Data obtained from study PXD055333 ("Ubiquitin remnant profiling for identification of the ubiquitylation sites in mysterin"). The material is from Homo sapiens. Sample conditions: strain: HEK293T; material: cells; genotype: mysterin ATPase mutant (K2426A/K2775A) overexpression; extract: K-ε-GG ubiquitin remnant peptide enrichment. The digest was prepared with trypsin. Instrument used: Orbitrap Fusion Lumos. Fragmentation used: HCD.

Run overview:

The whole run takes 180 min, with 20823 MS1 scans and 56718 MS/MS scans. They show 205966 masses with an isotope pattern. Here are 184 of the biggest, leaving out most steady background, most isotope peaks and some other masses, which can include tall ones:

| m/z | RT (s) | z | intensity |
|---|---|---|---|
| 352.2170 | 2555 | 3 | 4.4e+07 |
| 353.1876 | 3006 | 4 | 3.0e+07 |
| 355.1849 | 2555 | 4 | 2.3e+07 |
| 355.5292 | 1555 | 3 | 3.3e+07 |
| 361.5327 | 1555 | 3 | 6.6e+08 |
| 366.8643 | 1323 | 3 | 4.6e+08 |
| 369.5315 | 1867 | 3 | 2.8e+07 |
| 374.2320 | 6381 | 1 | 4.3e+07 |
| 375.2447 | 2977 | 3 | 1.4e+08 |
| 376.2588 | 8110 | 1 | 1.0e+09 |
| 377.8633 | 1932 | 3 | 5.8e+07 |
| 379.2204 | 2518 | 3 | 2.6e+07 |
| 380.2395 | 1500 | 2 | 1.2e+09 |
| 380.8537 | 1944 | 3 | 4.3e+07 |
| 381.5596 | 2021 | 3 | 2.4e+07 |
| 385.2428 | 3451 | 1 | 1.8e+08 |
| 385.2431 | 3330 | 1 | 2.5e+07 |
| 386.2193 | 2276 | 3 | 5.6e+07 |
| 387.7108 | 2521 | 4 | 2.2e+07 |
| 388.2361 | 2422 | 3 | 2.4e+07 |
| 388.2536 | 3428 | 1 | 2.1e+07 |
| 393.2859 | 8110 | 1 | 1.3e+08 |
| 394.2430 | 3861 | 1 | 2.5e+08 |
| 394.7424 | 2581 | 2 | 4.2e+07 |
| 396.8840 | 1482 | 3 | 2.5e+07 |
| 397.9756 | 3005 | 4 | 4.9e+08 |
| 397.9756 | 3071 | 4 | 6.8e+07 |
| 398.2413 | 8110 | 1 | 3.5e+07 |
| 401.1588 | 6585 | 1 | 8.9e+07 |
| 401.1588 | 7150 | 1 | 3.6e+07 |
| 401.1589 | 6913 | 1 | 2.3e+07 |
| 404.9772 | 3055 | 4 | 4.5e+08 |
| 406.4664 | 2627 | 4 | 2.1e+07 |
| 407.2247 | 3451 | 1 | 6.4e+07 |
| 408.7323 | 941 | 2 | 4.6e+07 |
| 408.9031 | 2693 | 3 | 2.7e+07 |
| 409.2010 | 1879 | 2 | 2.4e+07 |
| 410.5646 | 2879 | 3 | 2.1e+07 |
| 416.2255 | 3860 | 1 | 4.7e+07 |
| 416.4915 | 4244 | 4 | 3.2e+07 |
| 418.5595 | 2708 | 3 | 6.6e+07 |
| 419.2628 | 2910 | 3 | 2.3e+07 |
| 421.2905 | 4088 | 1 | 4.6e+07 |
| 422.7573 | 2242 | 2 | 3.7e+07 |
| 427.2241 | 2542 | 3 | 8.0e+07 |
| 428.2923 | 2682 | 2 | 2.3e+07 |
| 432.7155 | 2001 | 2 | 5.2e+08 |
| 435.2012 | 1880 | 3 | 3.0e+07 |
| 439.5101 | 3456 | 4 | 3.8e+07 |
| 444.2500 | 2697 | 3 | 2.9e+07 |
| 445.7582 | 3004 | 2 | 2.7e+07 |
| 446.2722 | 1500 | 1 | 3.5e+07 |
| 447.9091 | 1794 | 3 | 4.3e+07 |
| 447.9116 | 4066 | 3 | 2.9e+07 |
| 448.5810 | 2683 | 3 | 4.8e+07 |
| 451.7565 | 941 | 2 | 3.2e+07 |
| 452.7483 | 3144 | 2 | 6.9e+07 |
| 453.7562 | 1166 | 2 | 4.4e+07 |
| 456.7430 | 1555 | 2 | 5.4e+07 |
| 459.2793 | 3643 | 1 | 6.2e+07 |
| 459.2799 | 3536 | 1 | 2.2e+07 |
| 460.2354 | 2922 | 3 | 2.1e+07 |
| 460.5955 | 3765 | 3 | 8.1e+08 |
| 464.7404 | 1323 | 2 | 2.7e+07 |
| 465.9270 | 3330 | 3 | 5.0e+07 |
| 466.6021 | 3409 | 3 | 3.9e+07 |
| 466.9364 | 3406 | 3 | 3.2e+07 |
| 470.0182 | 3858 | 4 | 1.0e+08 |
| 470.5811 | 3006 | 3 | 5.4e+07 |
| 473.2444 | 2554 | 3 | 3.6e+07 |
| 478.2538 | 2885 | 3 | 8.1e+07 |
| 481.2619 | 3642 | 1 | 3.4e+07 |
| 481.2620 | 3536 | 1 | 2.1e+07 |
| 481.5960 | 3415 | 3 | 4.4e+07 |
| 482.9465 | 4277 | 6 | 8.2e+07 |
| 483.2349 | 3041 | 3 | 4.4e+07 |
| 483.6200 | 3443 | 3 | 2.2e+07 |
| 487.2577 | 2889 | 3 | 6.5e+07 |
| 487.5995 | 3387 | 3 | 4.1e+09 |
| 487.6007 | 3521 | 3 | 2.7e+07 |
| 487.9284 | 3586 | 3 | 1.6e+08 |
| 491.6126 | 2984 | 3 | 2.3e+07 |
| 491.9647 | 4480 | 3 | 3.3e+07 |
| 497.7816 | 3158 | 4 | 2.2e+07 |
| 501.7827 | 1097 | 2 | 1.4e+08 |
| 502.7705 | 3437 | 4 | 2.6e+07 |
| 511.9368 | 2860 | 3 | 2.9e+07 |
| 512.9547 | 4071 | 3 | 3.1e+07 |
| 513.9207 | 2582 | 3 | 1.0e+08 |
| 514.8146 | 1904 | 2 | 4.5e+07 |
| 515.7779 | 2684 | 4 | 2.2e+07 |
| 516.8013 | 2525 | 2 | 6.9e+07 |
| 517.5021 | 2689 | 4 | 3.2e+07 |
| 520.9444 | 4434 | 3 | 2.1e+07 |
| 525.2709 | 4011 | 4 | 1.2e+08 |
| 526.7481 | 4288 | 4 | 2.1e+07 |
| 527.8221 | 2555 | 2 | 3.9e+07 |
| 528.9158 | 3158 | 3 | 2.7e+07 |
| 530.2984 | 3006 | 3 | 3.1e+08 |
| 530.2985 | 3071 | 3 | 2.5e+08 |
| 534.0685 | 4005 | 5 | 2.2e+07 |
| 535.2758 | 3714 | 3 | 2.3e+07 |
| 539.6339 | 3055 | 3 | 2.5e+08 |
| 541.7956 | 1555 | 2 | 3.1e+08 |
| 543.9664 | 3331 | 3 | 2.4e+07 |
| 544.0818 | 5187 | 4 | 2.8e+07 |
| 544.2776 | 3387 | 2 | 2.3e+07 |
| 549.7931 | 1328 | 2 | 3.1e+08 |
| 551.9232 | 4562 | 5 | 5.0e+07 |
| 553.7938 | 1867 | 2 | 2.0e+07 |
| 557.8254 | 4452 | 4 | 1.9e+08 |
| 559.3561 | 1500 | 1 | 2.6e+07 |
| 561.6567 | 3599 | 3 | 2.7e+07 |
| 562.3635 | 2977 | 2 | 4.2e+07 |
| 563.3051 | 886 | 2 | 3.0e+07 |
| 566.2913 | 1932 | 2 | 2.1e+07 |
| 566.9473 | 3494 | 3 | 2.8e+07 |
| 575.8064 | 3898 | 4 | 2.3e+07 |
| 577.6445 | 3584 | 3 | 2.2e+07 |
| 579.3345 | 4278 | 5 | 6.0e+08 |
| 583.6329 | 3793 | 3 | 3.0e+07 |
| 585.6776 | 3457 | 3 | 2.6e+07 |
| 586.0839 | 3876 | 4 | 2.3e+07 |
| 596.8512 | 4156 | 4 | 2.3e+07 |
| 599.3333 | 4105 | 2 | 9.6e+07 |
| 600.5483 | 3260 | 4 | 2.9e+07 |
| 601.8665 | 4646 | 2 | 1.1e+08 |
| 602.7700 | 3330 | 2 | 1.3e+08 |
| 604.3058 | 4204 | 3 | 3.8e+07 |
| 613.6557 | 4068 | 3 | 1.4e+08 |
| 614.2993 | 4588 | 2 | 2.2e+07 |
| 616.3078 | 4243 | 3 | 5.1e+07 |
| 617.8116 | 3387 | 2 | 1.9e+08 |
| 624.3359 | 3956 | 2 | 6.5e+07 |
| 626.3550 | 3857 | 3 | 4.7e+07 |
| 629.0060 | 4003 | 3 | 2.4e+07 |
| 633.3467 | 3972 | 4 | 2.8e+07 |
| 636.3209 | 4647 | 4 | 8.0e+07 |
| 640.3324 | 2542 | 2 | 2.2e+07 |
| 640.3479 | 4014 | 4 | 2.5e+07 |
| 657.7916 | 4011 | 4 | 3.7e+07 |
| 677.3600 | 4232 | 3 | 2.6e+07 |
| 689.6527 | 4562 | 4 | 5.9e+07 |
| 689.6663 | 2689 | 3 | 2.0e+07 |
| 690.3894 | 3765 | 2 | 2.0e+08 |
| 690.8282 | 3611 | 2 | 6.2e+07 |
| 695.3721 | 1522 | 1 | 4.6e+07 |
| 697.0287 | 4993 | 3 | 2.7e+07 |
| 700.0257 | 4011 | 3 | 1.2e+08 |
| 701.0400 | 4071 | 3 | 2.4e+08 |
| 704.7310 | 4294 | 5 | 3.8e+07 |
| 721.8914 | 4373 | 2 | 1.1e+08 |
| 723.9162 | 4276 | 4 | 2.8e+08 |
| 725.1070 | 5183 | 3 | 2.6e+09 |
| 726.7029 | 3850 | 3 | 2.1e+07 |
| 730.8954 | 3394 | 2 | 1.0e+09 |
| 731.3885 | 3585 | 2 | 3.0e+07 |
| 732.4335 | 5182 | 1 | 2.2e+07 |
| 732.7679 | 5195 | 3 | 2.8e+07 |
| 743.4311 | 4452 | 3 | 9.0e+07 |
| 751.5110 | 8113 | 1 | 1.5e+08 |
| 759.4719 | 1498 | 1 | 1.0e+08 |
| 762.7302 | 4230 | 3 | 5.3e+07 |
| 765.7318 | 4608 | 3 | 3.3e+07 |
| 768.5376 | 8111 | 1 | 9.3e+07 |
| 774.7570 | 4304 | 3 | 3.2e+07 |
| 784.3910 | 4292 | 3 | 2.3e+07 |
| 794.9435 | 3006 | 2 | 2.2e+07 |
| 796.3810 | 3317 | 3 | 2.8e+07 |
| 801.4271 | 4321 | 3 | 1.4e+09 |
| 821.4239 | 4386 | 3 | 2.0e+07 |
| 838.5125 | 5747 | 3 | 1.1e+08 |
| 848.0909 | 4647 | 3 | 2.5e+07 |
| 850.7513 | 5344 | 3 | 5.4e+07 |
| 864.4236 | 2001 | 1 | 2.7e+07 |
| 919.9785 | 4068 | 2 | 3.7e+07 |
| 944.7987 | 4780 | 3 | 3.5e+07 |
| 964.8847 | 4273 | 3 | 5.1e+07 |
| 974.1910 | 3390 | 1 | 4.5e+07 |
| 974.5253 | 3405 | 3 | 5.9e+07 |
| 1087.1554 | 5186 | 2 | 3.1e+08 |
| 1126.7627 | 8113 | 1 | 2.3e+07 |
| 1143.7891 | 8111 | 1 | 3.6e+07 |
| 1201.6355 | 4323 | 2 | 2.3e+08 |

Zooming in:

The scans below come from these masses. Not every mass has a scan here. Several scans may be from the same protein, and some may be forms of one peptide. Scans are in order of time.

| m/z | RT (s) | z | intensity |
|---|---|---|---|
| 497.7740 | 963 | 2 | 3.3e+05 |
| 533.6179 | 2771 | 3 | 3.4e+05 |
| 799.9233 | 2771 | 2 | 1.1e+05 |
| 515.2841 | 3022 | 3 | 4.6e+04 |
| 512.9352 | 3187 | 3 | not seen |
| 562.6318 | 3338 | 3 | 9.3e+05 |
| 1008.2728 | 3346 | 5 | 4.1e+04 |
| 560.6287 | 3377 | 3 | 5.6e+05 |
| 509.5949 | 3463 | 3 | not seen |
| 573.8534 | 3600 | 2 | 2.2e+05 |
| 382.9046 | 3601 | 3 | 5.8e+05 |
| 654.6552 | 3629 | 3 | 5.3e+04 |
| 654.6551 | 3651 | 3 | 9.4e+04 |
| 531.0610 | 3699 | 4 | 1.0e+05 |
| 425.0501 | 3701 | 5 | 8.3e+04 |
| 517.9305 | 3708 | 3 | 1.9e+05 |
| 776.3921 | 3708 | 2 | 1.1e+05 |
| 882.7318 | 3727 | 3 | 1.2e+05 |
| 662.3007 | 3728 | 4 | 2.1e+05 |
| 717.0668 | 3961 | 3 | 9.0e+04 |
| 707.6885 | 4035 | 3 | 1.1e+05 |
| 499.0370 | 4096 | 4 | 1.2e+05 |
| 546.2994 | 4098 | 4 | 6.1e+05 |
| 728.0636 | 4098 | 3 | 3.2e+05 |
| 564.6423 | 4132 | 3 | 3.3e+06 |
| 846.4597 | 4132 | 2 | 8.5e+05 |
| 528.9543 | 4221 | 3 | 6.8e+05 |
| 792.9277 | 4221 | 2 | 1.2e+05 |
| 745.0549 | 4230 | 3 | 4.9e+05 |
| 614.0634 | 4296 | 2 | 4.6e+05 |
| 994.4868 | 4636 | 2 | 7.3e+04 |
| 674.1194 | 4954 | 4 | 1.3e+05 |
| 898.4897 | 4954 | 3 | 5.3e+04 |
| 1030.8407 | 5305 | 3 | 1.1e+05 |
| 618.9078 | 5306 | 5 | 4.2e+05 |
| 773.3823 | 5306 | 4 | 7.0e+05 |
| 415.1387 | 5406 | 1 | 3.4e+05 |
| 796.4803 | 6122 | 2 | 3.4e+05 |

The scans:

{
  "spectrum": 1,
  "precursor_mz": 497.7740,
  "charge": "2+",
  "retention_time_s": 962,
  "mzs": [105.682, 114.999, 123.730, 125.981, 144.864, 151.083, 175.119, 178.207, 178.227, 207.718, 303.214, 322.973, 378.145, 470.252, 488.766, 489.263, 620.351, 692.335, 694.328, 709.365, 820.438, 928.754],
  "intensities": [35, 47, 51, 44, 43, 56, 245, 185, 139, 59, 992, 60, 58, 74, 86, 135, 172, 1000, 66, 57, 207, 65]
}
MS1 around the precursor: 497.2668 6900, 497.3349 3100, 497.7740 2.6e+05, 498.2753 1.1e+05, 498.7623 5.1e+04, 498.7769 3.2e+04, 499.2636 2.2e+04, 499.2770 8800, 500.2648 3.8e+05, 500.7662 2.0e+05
Peak assignments: no assignments
Likeliest peptide: none found

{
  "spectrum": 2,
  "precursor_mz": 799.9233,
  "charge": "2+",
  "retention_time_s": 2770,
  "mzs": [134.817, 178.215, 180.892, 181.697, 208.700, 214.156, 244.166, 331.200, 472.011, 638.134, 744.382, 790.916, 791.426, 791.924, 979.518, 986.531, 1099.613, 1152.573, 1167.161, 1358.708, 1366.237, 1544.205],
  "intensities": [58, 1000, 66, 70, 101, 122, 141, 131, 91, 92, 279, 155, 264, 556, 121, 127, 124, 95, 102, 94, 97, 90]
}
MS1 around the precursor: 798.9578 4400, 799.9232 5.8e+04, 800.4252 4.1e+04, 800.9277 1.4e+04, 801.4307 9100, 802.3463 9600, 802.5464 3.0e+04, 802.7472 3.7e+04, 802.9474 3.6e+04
Peak assignments: 244.17 y2 +PK | 331.20 y3 +S | 744.38 y7 | 986.53 y8 +K[GG] | 1099.61 y9 +L | 214.16 a2 | 790.92 prec-H2O++
Likeliest peptide: QIEELK[GG]GQEVSPK [0.90]

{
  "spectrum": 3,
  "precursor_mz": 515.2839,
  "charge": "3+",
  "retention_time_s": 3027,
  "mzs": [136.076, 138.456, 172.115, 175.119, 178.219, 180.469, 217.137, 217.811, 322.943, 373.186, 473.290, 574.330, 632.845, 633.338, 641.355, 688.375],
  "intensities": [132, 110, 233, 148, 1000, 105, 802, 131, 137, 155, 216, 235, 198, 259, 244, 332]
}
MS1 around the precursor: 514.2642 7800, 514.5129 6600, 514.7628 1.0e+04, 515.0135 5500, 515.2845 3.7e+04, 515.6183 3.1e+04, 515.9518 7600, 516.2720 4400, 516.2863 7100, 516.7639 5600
Peak assignments: 175.12 y1 +R | 473.29 y4 +ANI | 574.33 y5 +T | 688.38 y6 +N | 373.19 b3 +MIQ | 641.36 y10-H2O++ | 217.14 a2
Likeliest peptide: MIQLQK[GG]NTANIR [0.90]

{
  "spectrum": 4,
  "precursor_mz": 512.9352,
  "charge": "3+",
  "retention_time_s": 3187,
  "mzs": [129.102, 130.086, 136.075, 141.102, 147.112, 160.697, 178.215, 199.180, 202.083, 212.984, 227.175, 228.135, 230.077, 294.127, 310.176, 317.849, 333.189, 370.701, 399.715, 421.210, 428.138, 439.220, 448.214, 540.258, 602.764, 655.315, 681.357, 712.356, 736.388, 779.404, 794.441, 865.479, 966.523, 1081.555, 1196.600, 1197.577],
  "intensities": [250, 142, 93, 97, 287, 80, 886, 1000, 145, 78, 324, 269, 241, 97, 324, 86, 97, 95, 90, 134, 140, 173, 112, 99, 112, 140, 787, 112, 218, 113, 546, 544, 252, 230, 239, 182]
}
Peak assignments: 147.11 y1 +K | 310.18 y2 +Y | 439.22 y3 +E | 681.36 y4 +K[GG] | 794.44 y5 +L | 865.48 y6 +A | 966.52 y7 +T | 1081.56 y8 +D | 712.36 y11++ +LND | 227.18 b2 +IL | 129.10 y1-H2O | 130.09 y1-NH3 | 421.21 y3-H2O | 199.18 a2 | 202.08 internal-ND-CO | 228.14 internal-LN | 230.08 internal-ND | 136.08 immonium Y
Likeliest peptide: ILNDDTALK[GG]EYK [0.99]

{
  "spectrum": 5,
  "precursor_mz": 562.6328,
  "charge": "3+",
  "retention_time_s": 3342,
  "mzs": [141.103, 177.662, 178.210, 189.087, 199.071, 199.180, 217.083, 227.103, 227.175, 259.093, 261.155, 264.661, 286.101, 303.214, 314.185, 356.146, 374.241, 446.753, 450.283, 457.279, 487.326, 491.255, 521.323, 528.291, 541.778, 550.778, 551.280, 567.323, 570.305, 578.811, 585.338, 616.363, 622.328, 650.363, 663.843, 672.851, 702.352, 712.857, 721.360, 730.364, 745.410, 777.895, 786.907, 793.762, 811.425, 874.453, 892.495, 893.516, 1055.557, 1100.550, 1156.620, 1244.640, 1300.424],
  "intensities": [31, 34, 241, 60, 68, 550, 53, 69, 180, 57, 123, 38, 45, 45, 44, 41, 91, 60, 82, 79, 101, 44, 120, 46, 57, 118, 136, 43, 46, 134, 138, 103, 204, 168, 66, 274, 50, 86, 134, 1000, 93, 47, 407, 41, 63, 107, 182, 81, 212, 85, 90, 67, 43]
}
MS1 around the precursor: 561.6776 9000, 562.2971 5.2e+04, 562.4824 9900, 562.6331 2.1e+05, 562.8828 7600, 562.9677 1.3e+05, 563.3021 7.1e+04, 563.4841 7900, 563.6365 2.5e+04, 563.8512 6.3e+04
Peak assignments: 303.21 y2 +RK | 450.28 y3 +F | 521.32 y4 +A | 650.36 y5 +E | 892.50 y6 +K[GG] | 446.75 y6++ | 1055.56 y7 +Y | 528.29 y7++ | 1156.62 y8 +T | 578.81 y8++ | 622.33 y9++ +S | 672.85 y10++ +T | 730.36 y11++ +D | 786.91 y12++ +L | 227.18 b2 +LL | 570.31 y8-NH3++ | 663.84 y10-H2O++ | 721.36 y11-H2O++ | 777.90 y12-H2O++ | 199.18 a2 | 189.09 internal-TS | 199.07 internal-DT-H2O | 217.08 internal-DT
Likeliest peptide: LLDTSTYK[GG]EAFRK [0.99]

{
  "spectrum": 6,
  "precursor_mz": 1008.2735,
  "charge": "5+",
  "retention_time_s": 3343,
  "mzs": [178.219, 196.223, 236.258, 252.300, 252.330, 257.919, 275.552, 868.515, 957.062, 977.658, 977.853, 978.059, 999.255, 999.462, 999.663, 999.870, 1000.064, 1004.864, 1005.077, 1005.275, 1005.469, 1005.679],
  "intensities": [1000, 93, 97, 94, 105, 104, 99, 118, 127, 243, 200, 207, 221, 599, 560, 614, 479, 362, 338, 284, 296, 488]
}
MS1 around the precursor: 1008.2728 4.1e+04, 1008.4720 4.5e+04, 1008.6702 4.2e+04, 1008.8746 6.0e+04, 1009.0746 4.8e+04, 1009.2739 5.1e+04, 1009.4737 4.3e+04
Peak assignments: no assignments
Likeliest peptide: no reliable match

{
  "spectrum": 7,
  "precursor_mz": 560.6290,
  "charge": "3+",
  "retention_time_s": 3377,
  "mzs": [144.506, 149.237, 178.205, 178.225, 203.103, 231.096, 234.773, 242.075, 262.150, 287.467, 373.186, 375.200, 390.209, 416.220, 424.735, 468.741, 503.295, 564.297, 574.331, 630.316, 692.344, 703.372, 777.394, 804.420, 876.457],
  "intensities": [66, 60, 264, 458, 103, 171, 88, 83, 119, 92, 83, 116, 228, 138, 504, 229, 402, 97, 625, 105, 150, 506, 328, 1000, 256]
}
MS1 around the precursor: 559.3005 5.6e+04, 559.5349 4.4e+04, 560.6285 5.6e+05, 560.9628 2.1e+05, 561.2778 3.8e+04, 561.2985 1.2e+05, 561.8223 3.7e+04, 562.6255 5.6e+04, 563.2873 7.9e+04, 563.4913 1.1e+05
Peak assignments: 262.15 y2 +SR | 390.21 y3 +Q | 503.30 y4 +L | 574.33 y5 +A | 703.37 y6 +E | 804.42 y7 +T | 630.32 b5 | 777.39 b6 +F | 876.46 b7 +V | 373.19 y3-NH3 | 203.10 internal-TE-CO | 231.10 internal-TE
Likeliest peptide: KSGK[GG]DFVTEALQSR [0.50]; alternatively K[GG]SGKDFVTEALQSR [0.50]

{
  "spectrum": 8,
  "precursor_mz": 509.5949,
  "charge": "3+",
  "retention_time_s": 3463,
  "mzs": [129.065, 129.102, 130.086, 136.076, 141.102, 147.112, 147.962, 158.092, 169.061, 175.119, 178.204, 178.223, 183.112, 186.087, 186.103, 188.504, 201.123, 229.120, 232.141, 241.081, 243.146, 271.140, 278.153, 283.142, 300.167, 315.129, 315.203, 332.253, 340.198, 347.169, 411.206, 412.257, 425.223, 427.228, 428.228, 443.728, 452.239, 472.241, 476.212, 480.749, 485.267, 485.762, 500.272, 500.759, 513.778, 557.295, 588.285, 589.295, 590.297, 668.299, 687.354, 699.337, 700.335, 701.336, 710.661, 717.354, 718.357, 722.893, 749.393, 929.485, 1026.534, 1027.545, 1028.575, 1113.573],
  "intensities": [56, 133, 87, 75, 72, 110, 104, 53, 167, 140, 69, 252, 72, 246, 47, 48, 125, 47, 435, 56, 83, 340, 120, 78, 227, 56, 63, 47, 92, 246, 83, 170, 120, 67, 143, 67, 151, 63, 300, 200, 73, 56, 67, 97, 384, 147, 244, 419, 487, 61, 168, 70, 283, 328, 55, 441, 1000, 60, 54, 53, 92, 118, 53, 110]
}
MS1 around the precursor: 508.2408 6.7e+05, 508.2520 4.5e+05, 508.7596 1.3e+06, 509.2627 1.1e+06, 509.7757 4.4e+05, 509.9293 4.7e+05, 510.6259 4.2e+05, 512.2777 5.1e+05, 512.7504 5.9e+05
Peak assignments: 147.11 y1 +K | 278.15 y2 +M | 425.22 y3 +F | 588.29 y4 +Y | 687.35 y5 +V | 929.49 y6 +K[GG] | 1026.53 y7 +P | 513.78 y7++ | 1113.57 y8 +S | 557.30 y8++ | 186.09 b2 +GQ | 315.13 b3 +E | 129.10 y1-H2O | 130.09 y1-NH3 | 169.06 b2-NH3 | 158.09 a2 | 427.23 internal-SPK[GG] | 749.39 internal-PK[GG]VYF | 136.08 immonium Y | 1027.55 y7 M+1
Likeliest peptide: GQEVSPK[GG]VYFMK [0.99]

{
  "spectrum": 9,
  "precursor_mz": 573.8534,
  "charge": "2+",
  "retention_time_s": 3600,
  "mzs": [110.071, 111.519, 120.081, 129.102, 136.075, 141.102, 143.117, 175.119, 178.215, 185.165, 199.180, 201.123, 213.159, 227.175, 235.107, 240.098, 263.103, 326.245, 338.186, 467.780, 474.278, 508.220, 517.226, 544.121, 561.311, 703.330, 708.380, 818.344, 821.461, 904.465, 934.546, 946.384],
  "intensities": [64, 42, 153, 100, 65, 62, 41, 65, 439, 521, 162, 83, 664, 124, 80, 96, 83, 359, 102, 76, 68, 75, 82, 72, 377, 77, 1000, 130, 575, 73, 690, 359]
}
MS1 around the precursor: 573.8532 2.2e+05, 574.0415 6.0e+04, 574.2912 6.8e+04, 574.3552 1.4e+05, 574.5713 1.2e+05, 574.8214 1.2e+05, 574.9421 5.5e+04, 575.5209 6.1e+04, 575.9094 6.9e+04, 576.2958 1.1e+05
Peak assignments: 175.12 y1 +R | 474.28 y3 +GK[GG] | 561.31 y4 +S | 708.38 y5 +F | 821.46 y6 +L | 934.55 y7 +L | 467.78 y7++ | 213.16 b2 +LV | 326.25 b3 +L | 185.17 a2 | 199.18 internal-LL-CO | 227.18 internal-LL | 235.11 internal-FS | 120.08 immonium F
Likeliest peptide: LVLLFSGK[GG]R [0.99]

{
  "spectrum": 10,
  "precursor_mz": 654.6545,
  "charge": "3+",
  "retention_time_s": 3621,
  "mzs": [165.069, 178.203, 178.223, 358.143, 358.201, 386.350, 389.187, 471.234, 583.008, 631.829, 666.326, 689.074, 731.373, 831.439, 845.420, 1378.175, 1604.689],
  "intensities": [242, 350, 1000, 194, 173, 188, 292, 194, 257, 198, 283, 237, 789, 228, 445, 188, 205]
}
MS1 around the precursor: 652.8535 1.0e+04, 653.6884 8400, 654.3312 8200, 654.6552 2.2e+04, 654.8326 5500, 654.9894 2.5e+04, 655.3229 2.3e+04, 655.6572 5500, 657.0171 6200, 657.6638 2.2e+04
Peak assignments: 731.37 y6 | 845.42 y7 +N | 666.33 y11++ | 389.19 b3 +M[Oxidation]QL | 471.23 y8-NH3++ | 358.14 internal-PEM
Likeliest peptide: M[Oxidation]QLK[GG]PM[Oxidation]EINPEMLNK [0.90]

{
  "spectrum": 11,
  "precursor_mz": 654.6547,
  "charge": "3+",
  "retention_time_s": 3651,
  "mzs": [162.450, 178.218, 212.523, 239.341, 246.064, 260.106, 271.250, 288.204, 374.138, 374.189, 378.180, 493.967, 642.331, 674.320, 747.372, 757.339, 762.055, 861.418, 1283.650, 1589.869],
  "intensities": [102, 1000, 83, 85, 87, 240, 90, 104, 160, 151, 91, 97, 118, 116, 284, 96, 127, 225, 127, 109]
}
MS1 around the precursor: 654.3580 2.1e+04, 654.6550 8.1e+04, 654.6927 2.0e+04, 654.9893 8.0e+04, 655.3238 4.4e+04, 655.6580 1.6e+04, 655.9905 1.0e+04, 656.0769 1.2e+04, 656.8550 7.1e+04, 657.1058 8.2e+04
Peak assignments: 747.37 y6 | 374.19 y6++ | 861.42 y7 +N | 674.32 y11++ | 260.11 b2 +MQ | 374.14 internal-PM[Oxidation]E
Likeliest peptide: MQLK[GG]PM[Oxidation]EINPEM[Oxidation]LNK [0.90]

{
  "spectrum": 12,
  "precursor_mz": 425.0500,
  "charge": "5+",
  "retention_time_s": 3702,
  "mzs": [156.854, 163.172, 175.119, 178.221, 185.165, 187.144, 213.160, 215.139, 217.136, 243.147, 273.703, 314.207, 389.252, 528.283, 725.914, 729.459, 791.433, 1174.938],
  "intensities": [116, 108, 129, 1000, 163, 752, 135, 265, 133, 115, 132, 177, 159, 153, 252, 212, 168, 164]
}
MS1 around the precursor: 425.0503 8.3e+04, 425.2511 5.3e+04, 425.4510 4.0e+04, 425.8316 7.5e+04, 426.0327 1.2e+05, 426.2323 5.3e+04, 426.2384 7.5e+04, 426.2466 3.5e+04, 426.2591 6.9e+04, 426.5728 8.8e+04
Peak assignments: 389.25 y3 +NKK | 729.46 y7 | 725.91 y13++ | 791.43 y14++ +M | 215.14 b2 +TL | 314.21 b3 +V | 187.14 a2 | 185.17 internal-LV-CO | 213.16 internal-LV | 243.15 internal-NK
Likeliest peptide: TLVLLMGK[GG]EGVHGGLINKK [0.85]; alternatively TLVLLMGKEGVHGGLINK[GG]K [0.05]

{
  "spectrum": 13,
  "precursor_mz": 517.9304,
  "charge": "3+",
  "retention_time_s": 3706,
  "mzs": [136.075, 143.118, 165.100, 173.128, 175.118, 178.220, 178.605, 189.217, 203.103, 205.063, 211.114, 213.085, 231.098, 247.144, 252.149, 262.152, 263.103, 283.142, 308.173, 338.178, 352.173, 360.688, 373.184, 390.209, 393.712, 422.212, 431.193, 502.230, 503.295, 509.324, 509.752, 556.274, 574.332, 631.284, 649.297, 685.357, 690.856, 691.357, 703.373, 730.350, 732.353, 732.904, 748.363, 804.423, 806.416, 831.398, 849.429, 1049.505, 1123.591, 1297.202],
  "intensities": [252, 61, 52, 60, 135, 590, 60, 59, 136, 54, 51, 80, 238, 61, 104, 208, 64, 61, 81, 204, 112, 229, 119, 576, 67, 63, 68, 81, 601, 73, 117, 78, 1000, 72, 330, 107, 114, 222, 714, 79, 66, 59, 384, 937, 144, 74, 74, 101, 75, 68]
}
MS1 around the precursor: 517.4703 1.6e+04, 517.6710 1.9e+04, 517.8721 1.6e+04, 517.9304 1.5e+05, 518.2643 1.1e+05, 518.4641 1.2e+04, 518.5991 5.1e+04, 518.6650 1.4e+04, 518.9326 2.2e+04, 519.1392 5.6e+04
Peak assignments: 175.12 y1 +R | 262.15 y2 +S | 390.21 y3 +Q | 503.30 y4 +L | 252.15 y4++ | 574.33 y5 +A | 703.37 y6 +E | 804.42 y7 +T | 502.23 b4 | 649.30 b5 +F | 748.36 b6 +V | 1049.51 b9 +TEA | 373.18 y3-NH3 | 685.36 y6-H2O | 393.71 y7-H2O++ | 631.28 b5-H2O | 730.35 b6-H2O | 831.40 b7-H2O | 203.10 internal-TE-CO | 231.10 internal-TE | 247.14 internal-FV | 263.10 internal-DF
Likeliest peptide: SGK[GG]DFVTEALQSR [0.99]

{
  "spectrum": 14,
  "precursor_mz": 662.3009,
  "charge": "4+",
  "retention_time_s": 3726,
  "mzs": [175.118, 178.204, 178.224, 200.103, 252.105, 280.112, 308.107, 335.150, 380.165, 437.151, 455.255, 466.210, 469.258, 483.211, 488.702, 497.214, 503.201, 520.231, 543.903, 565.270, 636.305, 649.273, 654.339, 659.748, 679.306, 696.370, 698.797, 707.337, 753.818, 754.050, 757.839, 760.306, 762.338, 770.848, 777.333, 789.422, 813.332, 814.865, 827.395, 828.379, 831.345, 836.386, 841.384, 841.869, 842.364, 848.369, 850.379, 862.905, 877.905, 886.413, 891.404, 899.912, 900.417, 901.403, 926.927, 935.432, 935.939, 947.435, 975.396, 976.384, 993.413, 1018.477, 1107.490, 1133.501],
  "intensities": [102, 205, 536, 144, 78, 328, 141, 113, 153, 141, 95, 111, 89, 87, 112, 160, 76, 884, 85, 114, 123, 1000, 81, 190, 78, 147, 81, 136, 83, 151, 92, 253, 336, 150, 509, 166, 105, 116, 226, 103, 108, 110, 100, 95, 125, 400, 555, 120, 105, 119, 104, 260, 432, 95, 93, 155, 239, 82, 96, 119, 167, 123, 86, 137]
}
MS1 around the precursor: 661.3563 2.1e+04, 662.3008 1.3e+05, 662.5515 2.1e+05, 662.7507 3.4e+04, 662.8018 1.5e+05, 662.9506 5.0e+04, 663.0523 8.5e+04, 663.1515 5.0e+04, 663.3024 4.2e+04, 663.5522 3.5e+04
Peak assignments: 175.12 y1 +R | 335.15 y2 +C[Carbamidomethyl] | 520.23 y4 +GQ | 649.27 y5 +E | 777.33 y6 +Q | 848.37 y7 +A | 947.44 y8 +V | 1018.48 y9 +A | 1133.50 y10 +D | 770.85 y14++ | 827.40 y15++ +I | 862.91 y16++ +A | 308.11 b2 +C[Carbamidomethyl]F | 437.15 b3 +E | 993.41 b7 | 497.21 b7++ | 814.87 b13++ | 850.38 b14++ +A | 899.91 b15++ +V | 935.43 b16++ +A | 503.20 y4-NH3 | 252.11 y4-NH3++ | 760.31 y6-NH3 | 380.17 y6-H2O++ | 831.35 y7-NH3 | 762.34 y14-NH3++ | 975.40 b7-H2O | 976.38 b7-NH3 | 488.70 b7-NH3++ | 841.38 b14-H2O++ | 841.87 b14-NH3++ | 891.40 b15-NH3++ | 926.93 b16-NH3++ | 280.11 a2 | 200.10 internal-QA | 842.36 b14-NH3++ M+1 | 900.42 b15++ M+1 | 935.94 b16++ M+1
Likeliest peptide: C[Carbamidomethyl]FEK[GG]NEAIQAAHDAVAQEGQC[Carbamidomethyl]R [0.99]

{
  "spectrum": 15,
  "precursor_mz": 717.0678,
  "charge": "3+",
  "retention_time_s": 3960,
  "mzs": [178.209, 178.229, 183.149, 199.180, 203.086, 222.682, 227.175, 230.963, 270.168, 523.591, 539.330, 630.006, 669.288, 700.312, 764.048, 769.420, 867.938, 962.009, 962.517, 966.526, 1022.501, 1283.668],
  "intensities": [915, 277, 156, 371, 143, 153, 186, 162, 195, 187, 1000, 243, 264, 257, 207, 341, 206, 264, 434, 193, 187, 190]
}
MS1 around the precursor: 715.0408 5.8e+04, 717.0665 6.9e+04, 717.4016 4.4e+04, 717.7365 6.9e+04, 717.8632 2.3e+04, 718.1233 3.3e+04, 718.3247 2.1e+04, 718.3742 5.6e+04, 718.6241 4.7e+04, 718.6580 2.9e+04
Peak assignments: 539.33 y5 | 270.17 y5++ | 769.42 y7 +TE | 962.01 y17++ | 227.18 b2 +LL | 199.18 a2 | 962.52 y17++ M+1
Likeliest peptide: LLPLTK[GG]SPVESTTEPPAVR [0.60]

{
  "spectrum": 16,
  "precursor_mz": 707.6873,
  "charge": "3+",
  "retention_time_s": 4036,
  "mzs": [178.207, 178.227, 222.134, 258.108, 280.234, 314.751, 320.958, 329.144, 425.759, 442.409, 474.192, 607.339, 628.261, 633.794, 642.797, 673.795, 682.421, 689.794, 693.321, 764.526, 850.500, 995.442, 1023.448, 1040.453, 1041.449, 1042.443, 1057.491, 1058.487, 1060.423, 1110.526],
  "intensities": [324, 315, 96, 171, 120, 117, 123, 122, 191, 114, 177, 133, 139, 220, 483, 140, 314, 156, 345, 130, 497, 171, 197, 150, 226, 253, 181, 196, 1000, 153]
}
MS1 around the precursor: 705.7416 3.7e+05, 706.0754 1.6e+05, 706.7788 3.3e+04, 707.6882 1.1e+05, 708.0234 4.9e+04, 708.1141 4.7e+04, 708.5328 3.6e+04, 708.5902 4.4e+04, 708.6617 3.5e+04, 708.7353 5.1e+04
Peak assignments: no assignments
Likeliest peptide: no peptide assigned

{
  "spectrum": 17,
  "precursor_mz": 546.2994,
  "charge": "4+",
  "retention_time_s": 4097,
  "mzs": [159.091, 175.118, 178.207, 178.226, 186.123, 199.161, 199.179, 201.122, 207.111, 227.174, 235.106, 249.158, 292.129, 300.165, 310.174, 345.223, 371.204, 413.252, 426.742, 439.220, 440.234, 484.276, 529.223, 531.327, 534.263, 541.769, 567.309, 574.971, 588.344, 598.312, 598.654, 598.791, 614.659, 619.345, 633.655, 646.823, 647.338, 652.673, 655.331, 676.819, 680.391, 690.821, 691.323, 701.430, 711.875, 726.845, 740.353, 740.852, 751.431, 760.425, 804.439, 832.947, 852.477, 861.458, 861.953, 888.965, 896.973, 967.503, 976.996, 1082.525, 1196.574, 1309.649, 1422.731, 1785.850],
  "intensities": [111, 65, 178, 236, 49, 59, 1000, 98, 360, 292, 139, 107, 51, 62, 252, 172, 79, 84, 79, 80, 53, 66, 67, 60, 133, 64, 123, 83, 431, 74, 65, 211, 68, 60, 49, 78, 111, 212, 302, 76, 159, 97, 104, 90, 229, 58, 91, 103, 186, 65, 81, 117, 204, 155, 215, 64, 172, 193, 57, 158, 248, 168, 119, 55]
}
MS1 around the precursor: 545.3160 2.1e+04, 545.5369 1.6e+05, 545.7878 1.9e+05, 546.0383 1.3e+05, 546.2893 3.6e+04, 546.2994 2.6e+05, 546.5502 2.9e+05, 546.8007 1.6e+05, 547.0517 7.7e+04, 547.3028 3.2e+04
Relative to scan 4, the neutral mass is about 645.38 Da heavier. Shared peaks include that scan's b2, y2 and y3.
Peak assignments: 310.17 y2 +YK | 439.22 y3 +E | 567.31 y4 +K | 680.39 y5 +L | 751.43 y6 +A | 852.48 y7 +T | 426.74 y7++ | 967.50 y8 +D | 1082.53 y9 +D | 541.77 y9++ | 1196.57 y10 +N | 598.79 y10++ | 1309.65 y11 +L | 655.33 y11++ | 1422.73 y12 +I | 711.88 y12++ | 832.95 y13++ +K[GG] | 861.46 y14++ +G | 896.97 y15++ +A | 598.31 y15+++ | 652.67 y16+++ +Y | 227.17 b2 +LI | 760.43 b6 | 646.82 y11-NH3++ | 199.18 a2 | 207.11 internal-YA-CO | 235.11 internal-YA | 292.13 internal-YAG | 300.17 internal-GK[GG] | 371.20 internal-AGK[GG] | 413.25 internal-GK[GG]I | 534.26 internal-YAGK[GG] | 861.95 y14++ M+1
Likeliest peptide: LIYAGK[GG]ILNDDTALKEYK [0.99]

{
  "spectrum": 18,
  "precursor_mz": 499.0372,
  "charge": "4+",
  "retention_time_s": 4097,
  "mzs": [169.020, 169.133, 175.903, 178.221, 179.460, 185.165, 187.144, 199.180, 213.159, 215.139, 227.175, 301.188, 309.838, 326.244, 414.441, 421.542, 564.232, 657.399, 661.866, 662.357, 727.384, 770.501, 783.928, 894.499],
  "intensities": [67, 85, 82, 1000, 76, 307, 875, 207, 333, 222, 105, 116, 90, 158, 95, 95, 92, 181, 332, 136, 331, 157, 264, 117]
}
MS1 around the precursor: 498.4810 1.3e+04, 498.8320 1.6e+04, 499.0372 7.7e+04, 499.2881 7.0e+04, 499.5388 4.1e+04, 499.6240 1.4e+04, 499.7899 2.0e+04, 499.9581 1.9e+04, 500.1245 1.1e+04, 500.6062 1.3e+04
Relative to scan 12, the neutral mass is about 128.09 Da lighter. Shared peaks include that scan's b2. Moved by the same mass, divided by the ion's charge: that scan's y13++ to 661.87 (y12++ here), y14++ to 727.38 (y13++ here).
Peak assignments: 301.19 y6++ | 661.87 y12++ | 727.38 y13++ +M | 783.93 y14++ +L | 215.14 b2 +TL | 187.14 a2 | 185.17 internal-LV-CO | 199.18 internal-LL-CO | 213.16 internal-LV | 227.18 internal-LL | 326.24 internal-LVL
Likeliest peptide: TLVLLMGK[GG]EGVHGGLINK [0.65]; alternatively TLVLLMGKEGVHGGLINK[GG] [0.25]

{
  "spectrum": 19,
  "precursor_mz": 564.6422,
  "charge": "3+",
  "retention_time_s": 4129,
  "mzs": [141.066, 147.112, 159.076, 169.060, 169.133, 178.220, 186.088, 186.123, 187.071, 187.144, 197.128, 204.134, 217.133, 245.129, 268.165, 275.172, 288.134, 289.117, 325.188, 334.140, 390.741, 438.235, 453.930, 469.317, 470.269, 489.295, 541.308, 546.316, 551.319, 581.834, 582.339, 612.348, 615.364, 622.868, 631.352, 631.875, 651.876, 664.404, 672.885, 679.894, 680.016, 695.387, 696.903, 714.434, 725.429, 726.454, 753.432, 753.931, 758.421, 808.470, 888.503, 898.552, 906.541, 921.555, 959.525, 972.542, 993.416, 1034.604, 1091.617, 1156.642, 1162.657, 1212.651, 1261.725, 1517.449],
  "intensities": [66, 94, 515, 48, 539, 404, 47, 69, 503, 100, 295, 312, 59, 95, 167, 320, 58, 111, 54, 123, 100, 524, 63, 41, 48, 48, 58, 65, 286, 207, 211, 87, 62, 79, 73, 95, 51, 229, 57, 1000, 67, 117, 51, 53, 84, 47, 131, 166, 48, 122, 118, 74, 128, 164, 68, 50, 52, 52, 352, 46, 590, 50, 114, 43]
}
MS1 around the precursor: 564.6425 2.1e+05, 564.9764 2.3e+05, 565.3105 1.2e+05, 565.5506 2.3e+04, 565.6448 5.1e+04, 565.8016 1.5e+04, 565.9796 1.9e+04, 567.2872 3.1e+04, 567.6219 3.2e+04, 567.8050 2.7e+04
Peak assignments: 147.11 y1 +K | 204.13 y2 +G | 275.17 y3 +A | 438.24 y4 +Y | 551.32 y5 +I | 664.40 y6 +L | 906.54 y7 +K[GG] | 1034.60 y8 +Q | 1091.62 y9 +G | 546.32 y9++ | 1162.66 y10 +A | 581.83 y10++ | 1261.73 y11 +V | 679.89 y12++ +P | 753.43 y13++ +F | 187.07 b2 +DA | 334.14 b3 +F | 186.12 y2-H2O | 169.06 b2-H2O | 159.08 a2 | 169.13 internal-PV-CO | 186.09 internal-GQ | 197.13 internal-PV | 217.13 internal-FP-CO | 245.13 internal-FP | 268.17 internal-PVA | 325.19 internal-PVAG | 469.32 internal-K[GG]LI | 541.31 internal-GQK[GG]L | 695.39 internal-PVAGQK[GG] | 582.34 y10++ M+1 | 753.93 y13++ M+1
Likeliest peptide: DAFPVAGQK[GG]LIYAGK [0.99]

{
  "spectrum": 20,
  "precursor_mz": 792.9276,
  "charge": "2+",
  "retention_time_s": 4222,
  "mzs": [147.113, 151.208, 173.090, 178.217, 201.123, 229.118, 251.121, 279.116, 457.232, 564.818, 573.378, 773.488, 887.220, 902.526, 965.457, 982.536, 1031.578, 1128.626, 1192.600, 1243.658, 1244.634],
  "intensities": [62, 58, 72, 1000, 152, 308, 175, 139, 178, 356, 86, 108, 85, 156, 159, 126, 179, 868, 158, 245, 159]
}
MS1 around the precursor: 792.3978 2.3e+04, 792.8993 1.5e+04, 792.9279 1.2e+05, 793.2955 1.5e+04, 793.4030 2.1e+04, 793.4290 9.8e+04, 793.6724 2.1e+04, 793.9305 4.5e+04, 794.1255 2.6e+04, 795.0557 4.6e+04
Peak assignments: 147.11 y1 +K | 573.38 y4 +K[GG]AL | 773.49 y6 +TV | 902.53 y7 +E | 1031.58 y8 +E | 1128.63 y9 +P | 564.82 y9++ | 1243.66 y10 +D | 229.12 b2 +ID | 457.23 b4 +ID | 201.12 a2
Likeliest peptide: IDIDPEETVK[GG]ALK [0.98]

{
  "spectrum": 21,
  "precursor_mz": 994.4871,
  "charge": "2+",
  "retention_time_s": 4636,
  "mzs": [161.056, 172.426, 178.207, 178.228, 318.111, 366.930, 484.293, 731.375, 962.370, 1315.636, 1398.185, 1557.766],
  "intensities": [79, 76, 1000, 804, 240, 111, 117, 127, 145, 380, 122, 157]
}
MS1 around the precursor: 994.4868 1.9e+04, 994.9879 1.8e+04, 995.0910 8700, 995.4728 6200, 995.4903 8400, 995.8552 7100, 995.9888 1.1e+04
Peak assignments: 731.38 y6 | 1315.64 y11 | 1557.77 y12 +K[GG] | 318.11 b2 +[Acetyl]-M[Oxidation]Q
Likeliest peptide: [Acetyl]-M[Oxidation]QLK[GG]PMEINPEMLNK [0.90]

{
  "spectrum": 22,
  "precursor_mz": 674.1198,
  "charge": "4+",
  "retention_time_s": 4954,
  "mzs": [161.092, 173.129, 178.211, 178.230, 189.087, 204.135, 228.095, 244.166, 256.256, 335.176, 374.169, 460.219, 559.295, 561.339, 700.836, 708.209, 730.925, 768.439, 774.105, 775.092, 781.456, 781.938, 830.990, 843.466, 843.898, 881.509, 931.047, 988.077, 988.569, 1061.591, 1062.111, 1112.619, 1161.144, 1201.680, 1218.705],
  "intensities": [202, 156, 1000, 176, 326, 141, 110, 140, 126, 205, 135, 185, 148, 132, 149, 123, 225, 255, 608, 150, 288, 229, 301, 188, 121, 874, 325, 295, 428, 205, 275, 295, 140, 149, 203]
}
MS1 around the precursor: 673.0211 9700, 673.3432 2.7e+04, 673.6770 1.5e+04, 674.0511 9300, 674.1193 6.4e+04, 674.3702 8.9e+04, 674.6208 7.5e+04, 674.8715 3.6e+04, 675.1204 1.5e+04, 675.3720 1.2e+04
Peak assignments: 204.14 y2 +GK | 335.18 y3 +M | 561.34 y5 +LL | 1218.71 y11 | 730.93 y12++ +K[GG] | 781.46 y13++ +T | 830.99 y14++ +V | 881.51 y15++ +T | 931.05 y16++ +V | 988.08 y17++ +N | 1061.59 y18++ +F | 774.11 y20+++ +PT | 189.09 b2 +ST | 374.17 b5 +GGA | 1201.68 y11-NH3 | 228.10 b3-H2O | 161.09 a2 | 460.22 internal-PTFN
Likeliest peptide: STGGAPTFNVTVTK[GG]TDKTLVLLMGK [0.90]; alternatively STGGAPTFNVTVTKTDK[GG]TLVLLMGK [0.05]

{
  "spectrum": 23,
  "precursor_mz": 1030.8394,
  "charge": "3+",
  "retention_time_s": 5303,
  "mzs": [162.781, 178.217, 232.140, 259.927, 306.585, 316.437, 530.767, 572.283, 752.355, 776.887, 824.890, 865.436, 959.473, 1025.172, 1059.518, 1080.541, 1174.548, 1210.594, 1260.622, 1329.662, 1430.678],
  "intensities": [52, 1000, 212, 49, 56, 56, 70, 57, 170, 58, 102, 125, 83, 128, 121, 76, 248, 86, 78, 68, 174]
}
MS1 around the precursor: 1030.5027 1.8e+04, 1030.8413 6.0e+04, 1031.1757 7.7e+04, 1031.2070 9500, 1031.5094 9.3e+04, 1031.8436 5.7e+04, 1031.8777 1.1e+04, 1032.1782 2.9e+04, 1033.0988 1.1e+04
Peak assignments: 232.14 y2 +GR | 752.36 y6 | 865.44 y7 +L | 1059.52 y9 +GH | 1174.55 y10 +D | 824.89 y14++ | 1210.59 y20++ | 959.47 y23+++ +DK[GG]V | 1329.66 b10 | 1025.17 prec-NH3+++
Likeliest peptide: VDDK[GG]VNFHFILFNNVDGHLYELDGR [0.90]

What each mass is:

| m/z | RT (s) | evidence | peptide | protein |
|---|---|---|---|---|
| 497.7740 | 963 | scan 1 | no label | - |
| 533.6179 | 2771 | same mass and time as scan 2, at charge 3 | QIEELK[GG]GQEVSPK | UCHL1 |
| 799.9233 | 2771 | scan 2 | QIEELK[GG]GQEVSPK | UCHL1 |
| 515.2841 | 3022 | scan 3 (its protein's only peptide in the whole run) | MIQLQK[GG]NTANIR | EFL1 (rests on one peptide) |
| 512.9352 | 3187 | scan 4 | ILNDDTALK[GG]EYK | RAD23B |
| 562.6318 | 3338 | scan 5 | LLDTSTYK[GG]EAFRK | PMVK |
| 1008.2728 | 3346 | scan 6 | no label | - |
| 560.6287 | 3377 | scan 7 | KSGK[GG]DFVTEALQSR (site uncertain) | PMVK |
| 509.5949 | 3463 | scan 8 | GQEVSPK[GG]VYFMK | UCHL1 |
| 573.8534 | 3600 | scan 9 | LVLLFSGK[GG]R | PMVK |
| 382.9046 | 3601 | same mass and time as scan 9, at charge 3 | LVLLFSGK[GG]R | PMVK |
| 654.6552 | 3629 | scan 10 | M[Oxidation]QLK[GG]PM[Oxidation]EINPEMLNK | UCHL1 |
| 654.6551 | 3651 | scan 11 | MQLK[GG]PM[Oxidation]EINPEM[Oxidation]LNK | UCHL1 |
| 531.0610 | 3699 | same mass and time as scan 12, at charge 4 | TLVLLMGK[GG]EGVHGGLINKK (site uncertain) | PFN1 |
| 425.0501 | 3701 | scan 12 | TLVLLMGK[GG]EGVHGGLINKK (site uncertain) | PFN1 |
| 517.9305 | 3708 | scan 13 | SGK[GG]DFVTEALQSR | PMVK |
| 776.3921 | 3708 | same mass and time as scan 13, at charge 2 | SGK[GG]DFVTEALQSR | PMVK |
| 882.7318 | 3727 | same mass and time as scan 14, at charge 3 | C[Carbamidomethyl]FEK[GG]NEAIQAAHDAVAQEGQC[Carbamidomethyl]R | UCHL1 |
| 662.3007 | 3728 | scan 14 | C[Carbamidomethyl]FEK[GG]NEAIQAAHDAVAQEGQC[Carbamidomethyl]R | UCHL1 |
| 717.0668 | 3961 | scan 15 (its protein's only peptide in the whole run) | LLPLTK[GG]SPVESTTEPPAVR (uncertain) | SEC24C, if the peptide is right (rests on one peptide) |
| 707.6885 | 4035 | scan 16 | no label | - |
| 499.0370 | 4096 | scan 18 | TLVLLMGK[GG]EGVHGGLINK (site uncertain) | PFN1 |
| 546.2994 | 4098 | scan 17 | LIYAGK[GG]ILNDDTALKEYK | RAD23B |
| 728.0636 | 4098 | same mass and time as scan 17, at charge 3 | LIYAGK[GG]ILNDDTALKEYK | RAD23B |
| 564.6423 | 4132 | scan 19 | DAFPVAGQK[GG]LIYAGK | RAD23B (or a close relative) |
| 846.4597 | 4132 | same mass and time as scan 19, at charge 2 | DAFPVAGQK[GG]LIYAGK | RAD23B (or a close relative) |
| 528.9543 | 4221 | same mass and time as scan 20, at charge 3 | IDIDPEETVK[GG]ALK | RAD23B |
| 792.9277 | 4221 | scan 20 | IDIDPEETVK[GG]ALK | RAD23B |
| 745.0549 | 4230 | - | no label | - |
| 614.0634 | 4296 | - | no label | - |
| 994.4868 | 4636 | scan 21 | [Acetyl]-M[Oxidation]QLK[GG]PMEINPEMLNK | UCHL1 |
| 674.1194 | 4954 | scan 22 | STGGAPTFNVTVTK[GG]TDKTLVLLMGK (site uncertain) | PFN1 |
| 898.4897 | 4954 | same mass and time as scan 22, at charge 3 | STGGAPTFNVTVTK[GG]TDKTLVLLMGK (site uncertain) | PFN1 |
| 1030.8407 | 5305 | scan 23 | VDDK[GG]VNFHFILFNNVDGHLYELDGR | UCHL1 |
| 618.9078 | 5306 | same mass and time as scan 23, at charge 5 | VDDK[GG]VNFHFILFNNVDGHLYELDGR | UCHL1 |
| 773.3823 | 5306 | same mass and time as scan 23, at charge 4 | VDDK[GG]VNFHFILFNNVDGHLYELDGR | UCHL1 |
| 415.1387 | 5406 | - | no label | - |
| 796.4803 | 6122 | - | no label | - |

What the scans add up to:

- Scans 2, 8, 10, 11, 14, 21 and 23: 5 peptides of Ubiquitin carboxyl-terminal hydrolase isozyme L1 (UCHL1, P09936). These scans cover residues 1-15, 66-83 and 132-178 of its 223 residues.
- Scans 4, 17, 19 and 20: 4 peptides of UV excision repair protein RAD23 homolog B (RAD23B, P54727). These scans cover residues 15-27 and 37-63 of its 409 residues. 1 of the peptides could also come from a close relative.
- Scans 5, 7, 9 and 13: 4 peptides of Phosphomevalonate kinase (PMVK, Q15126). These scans cover residues 10-32 and 62-74 of its 192 residues.
- Scans 12, 18 and 22: 3 peptides of Profilin-1 (PFN1, P07737). These scans cover residues 92-127 of its 140 residues.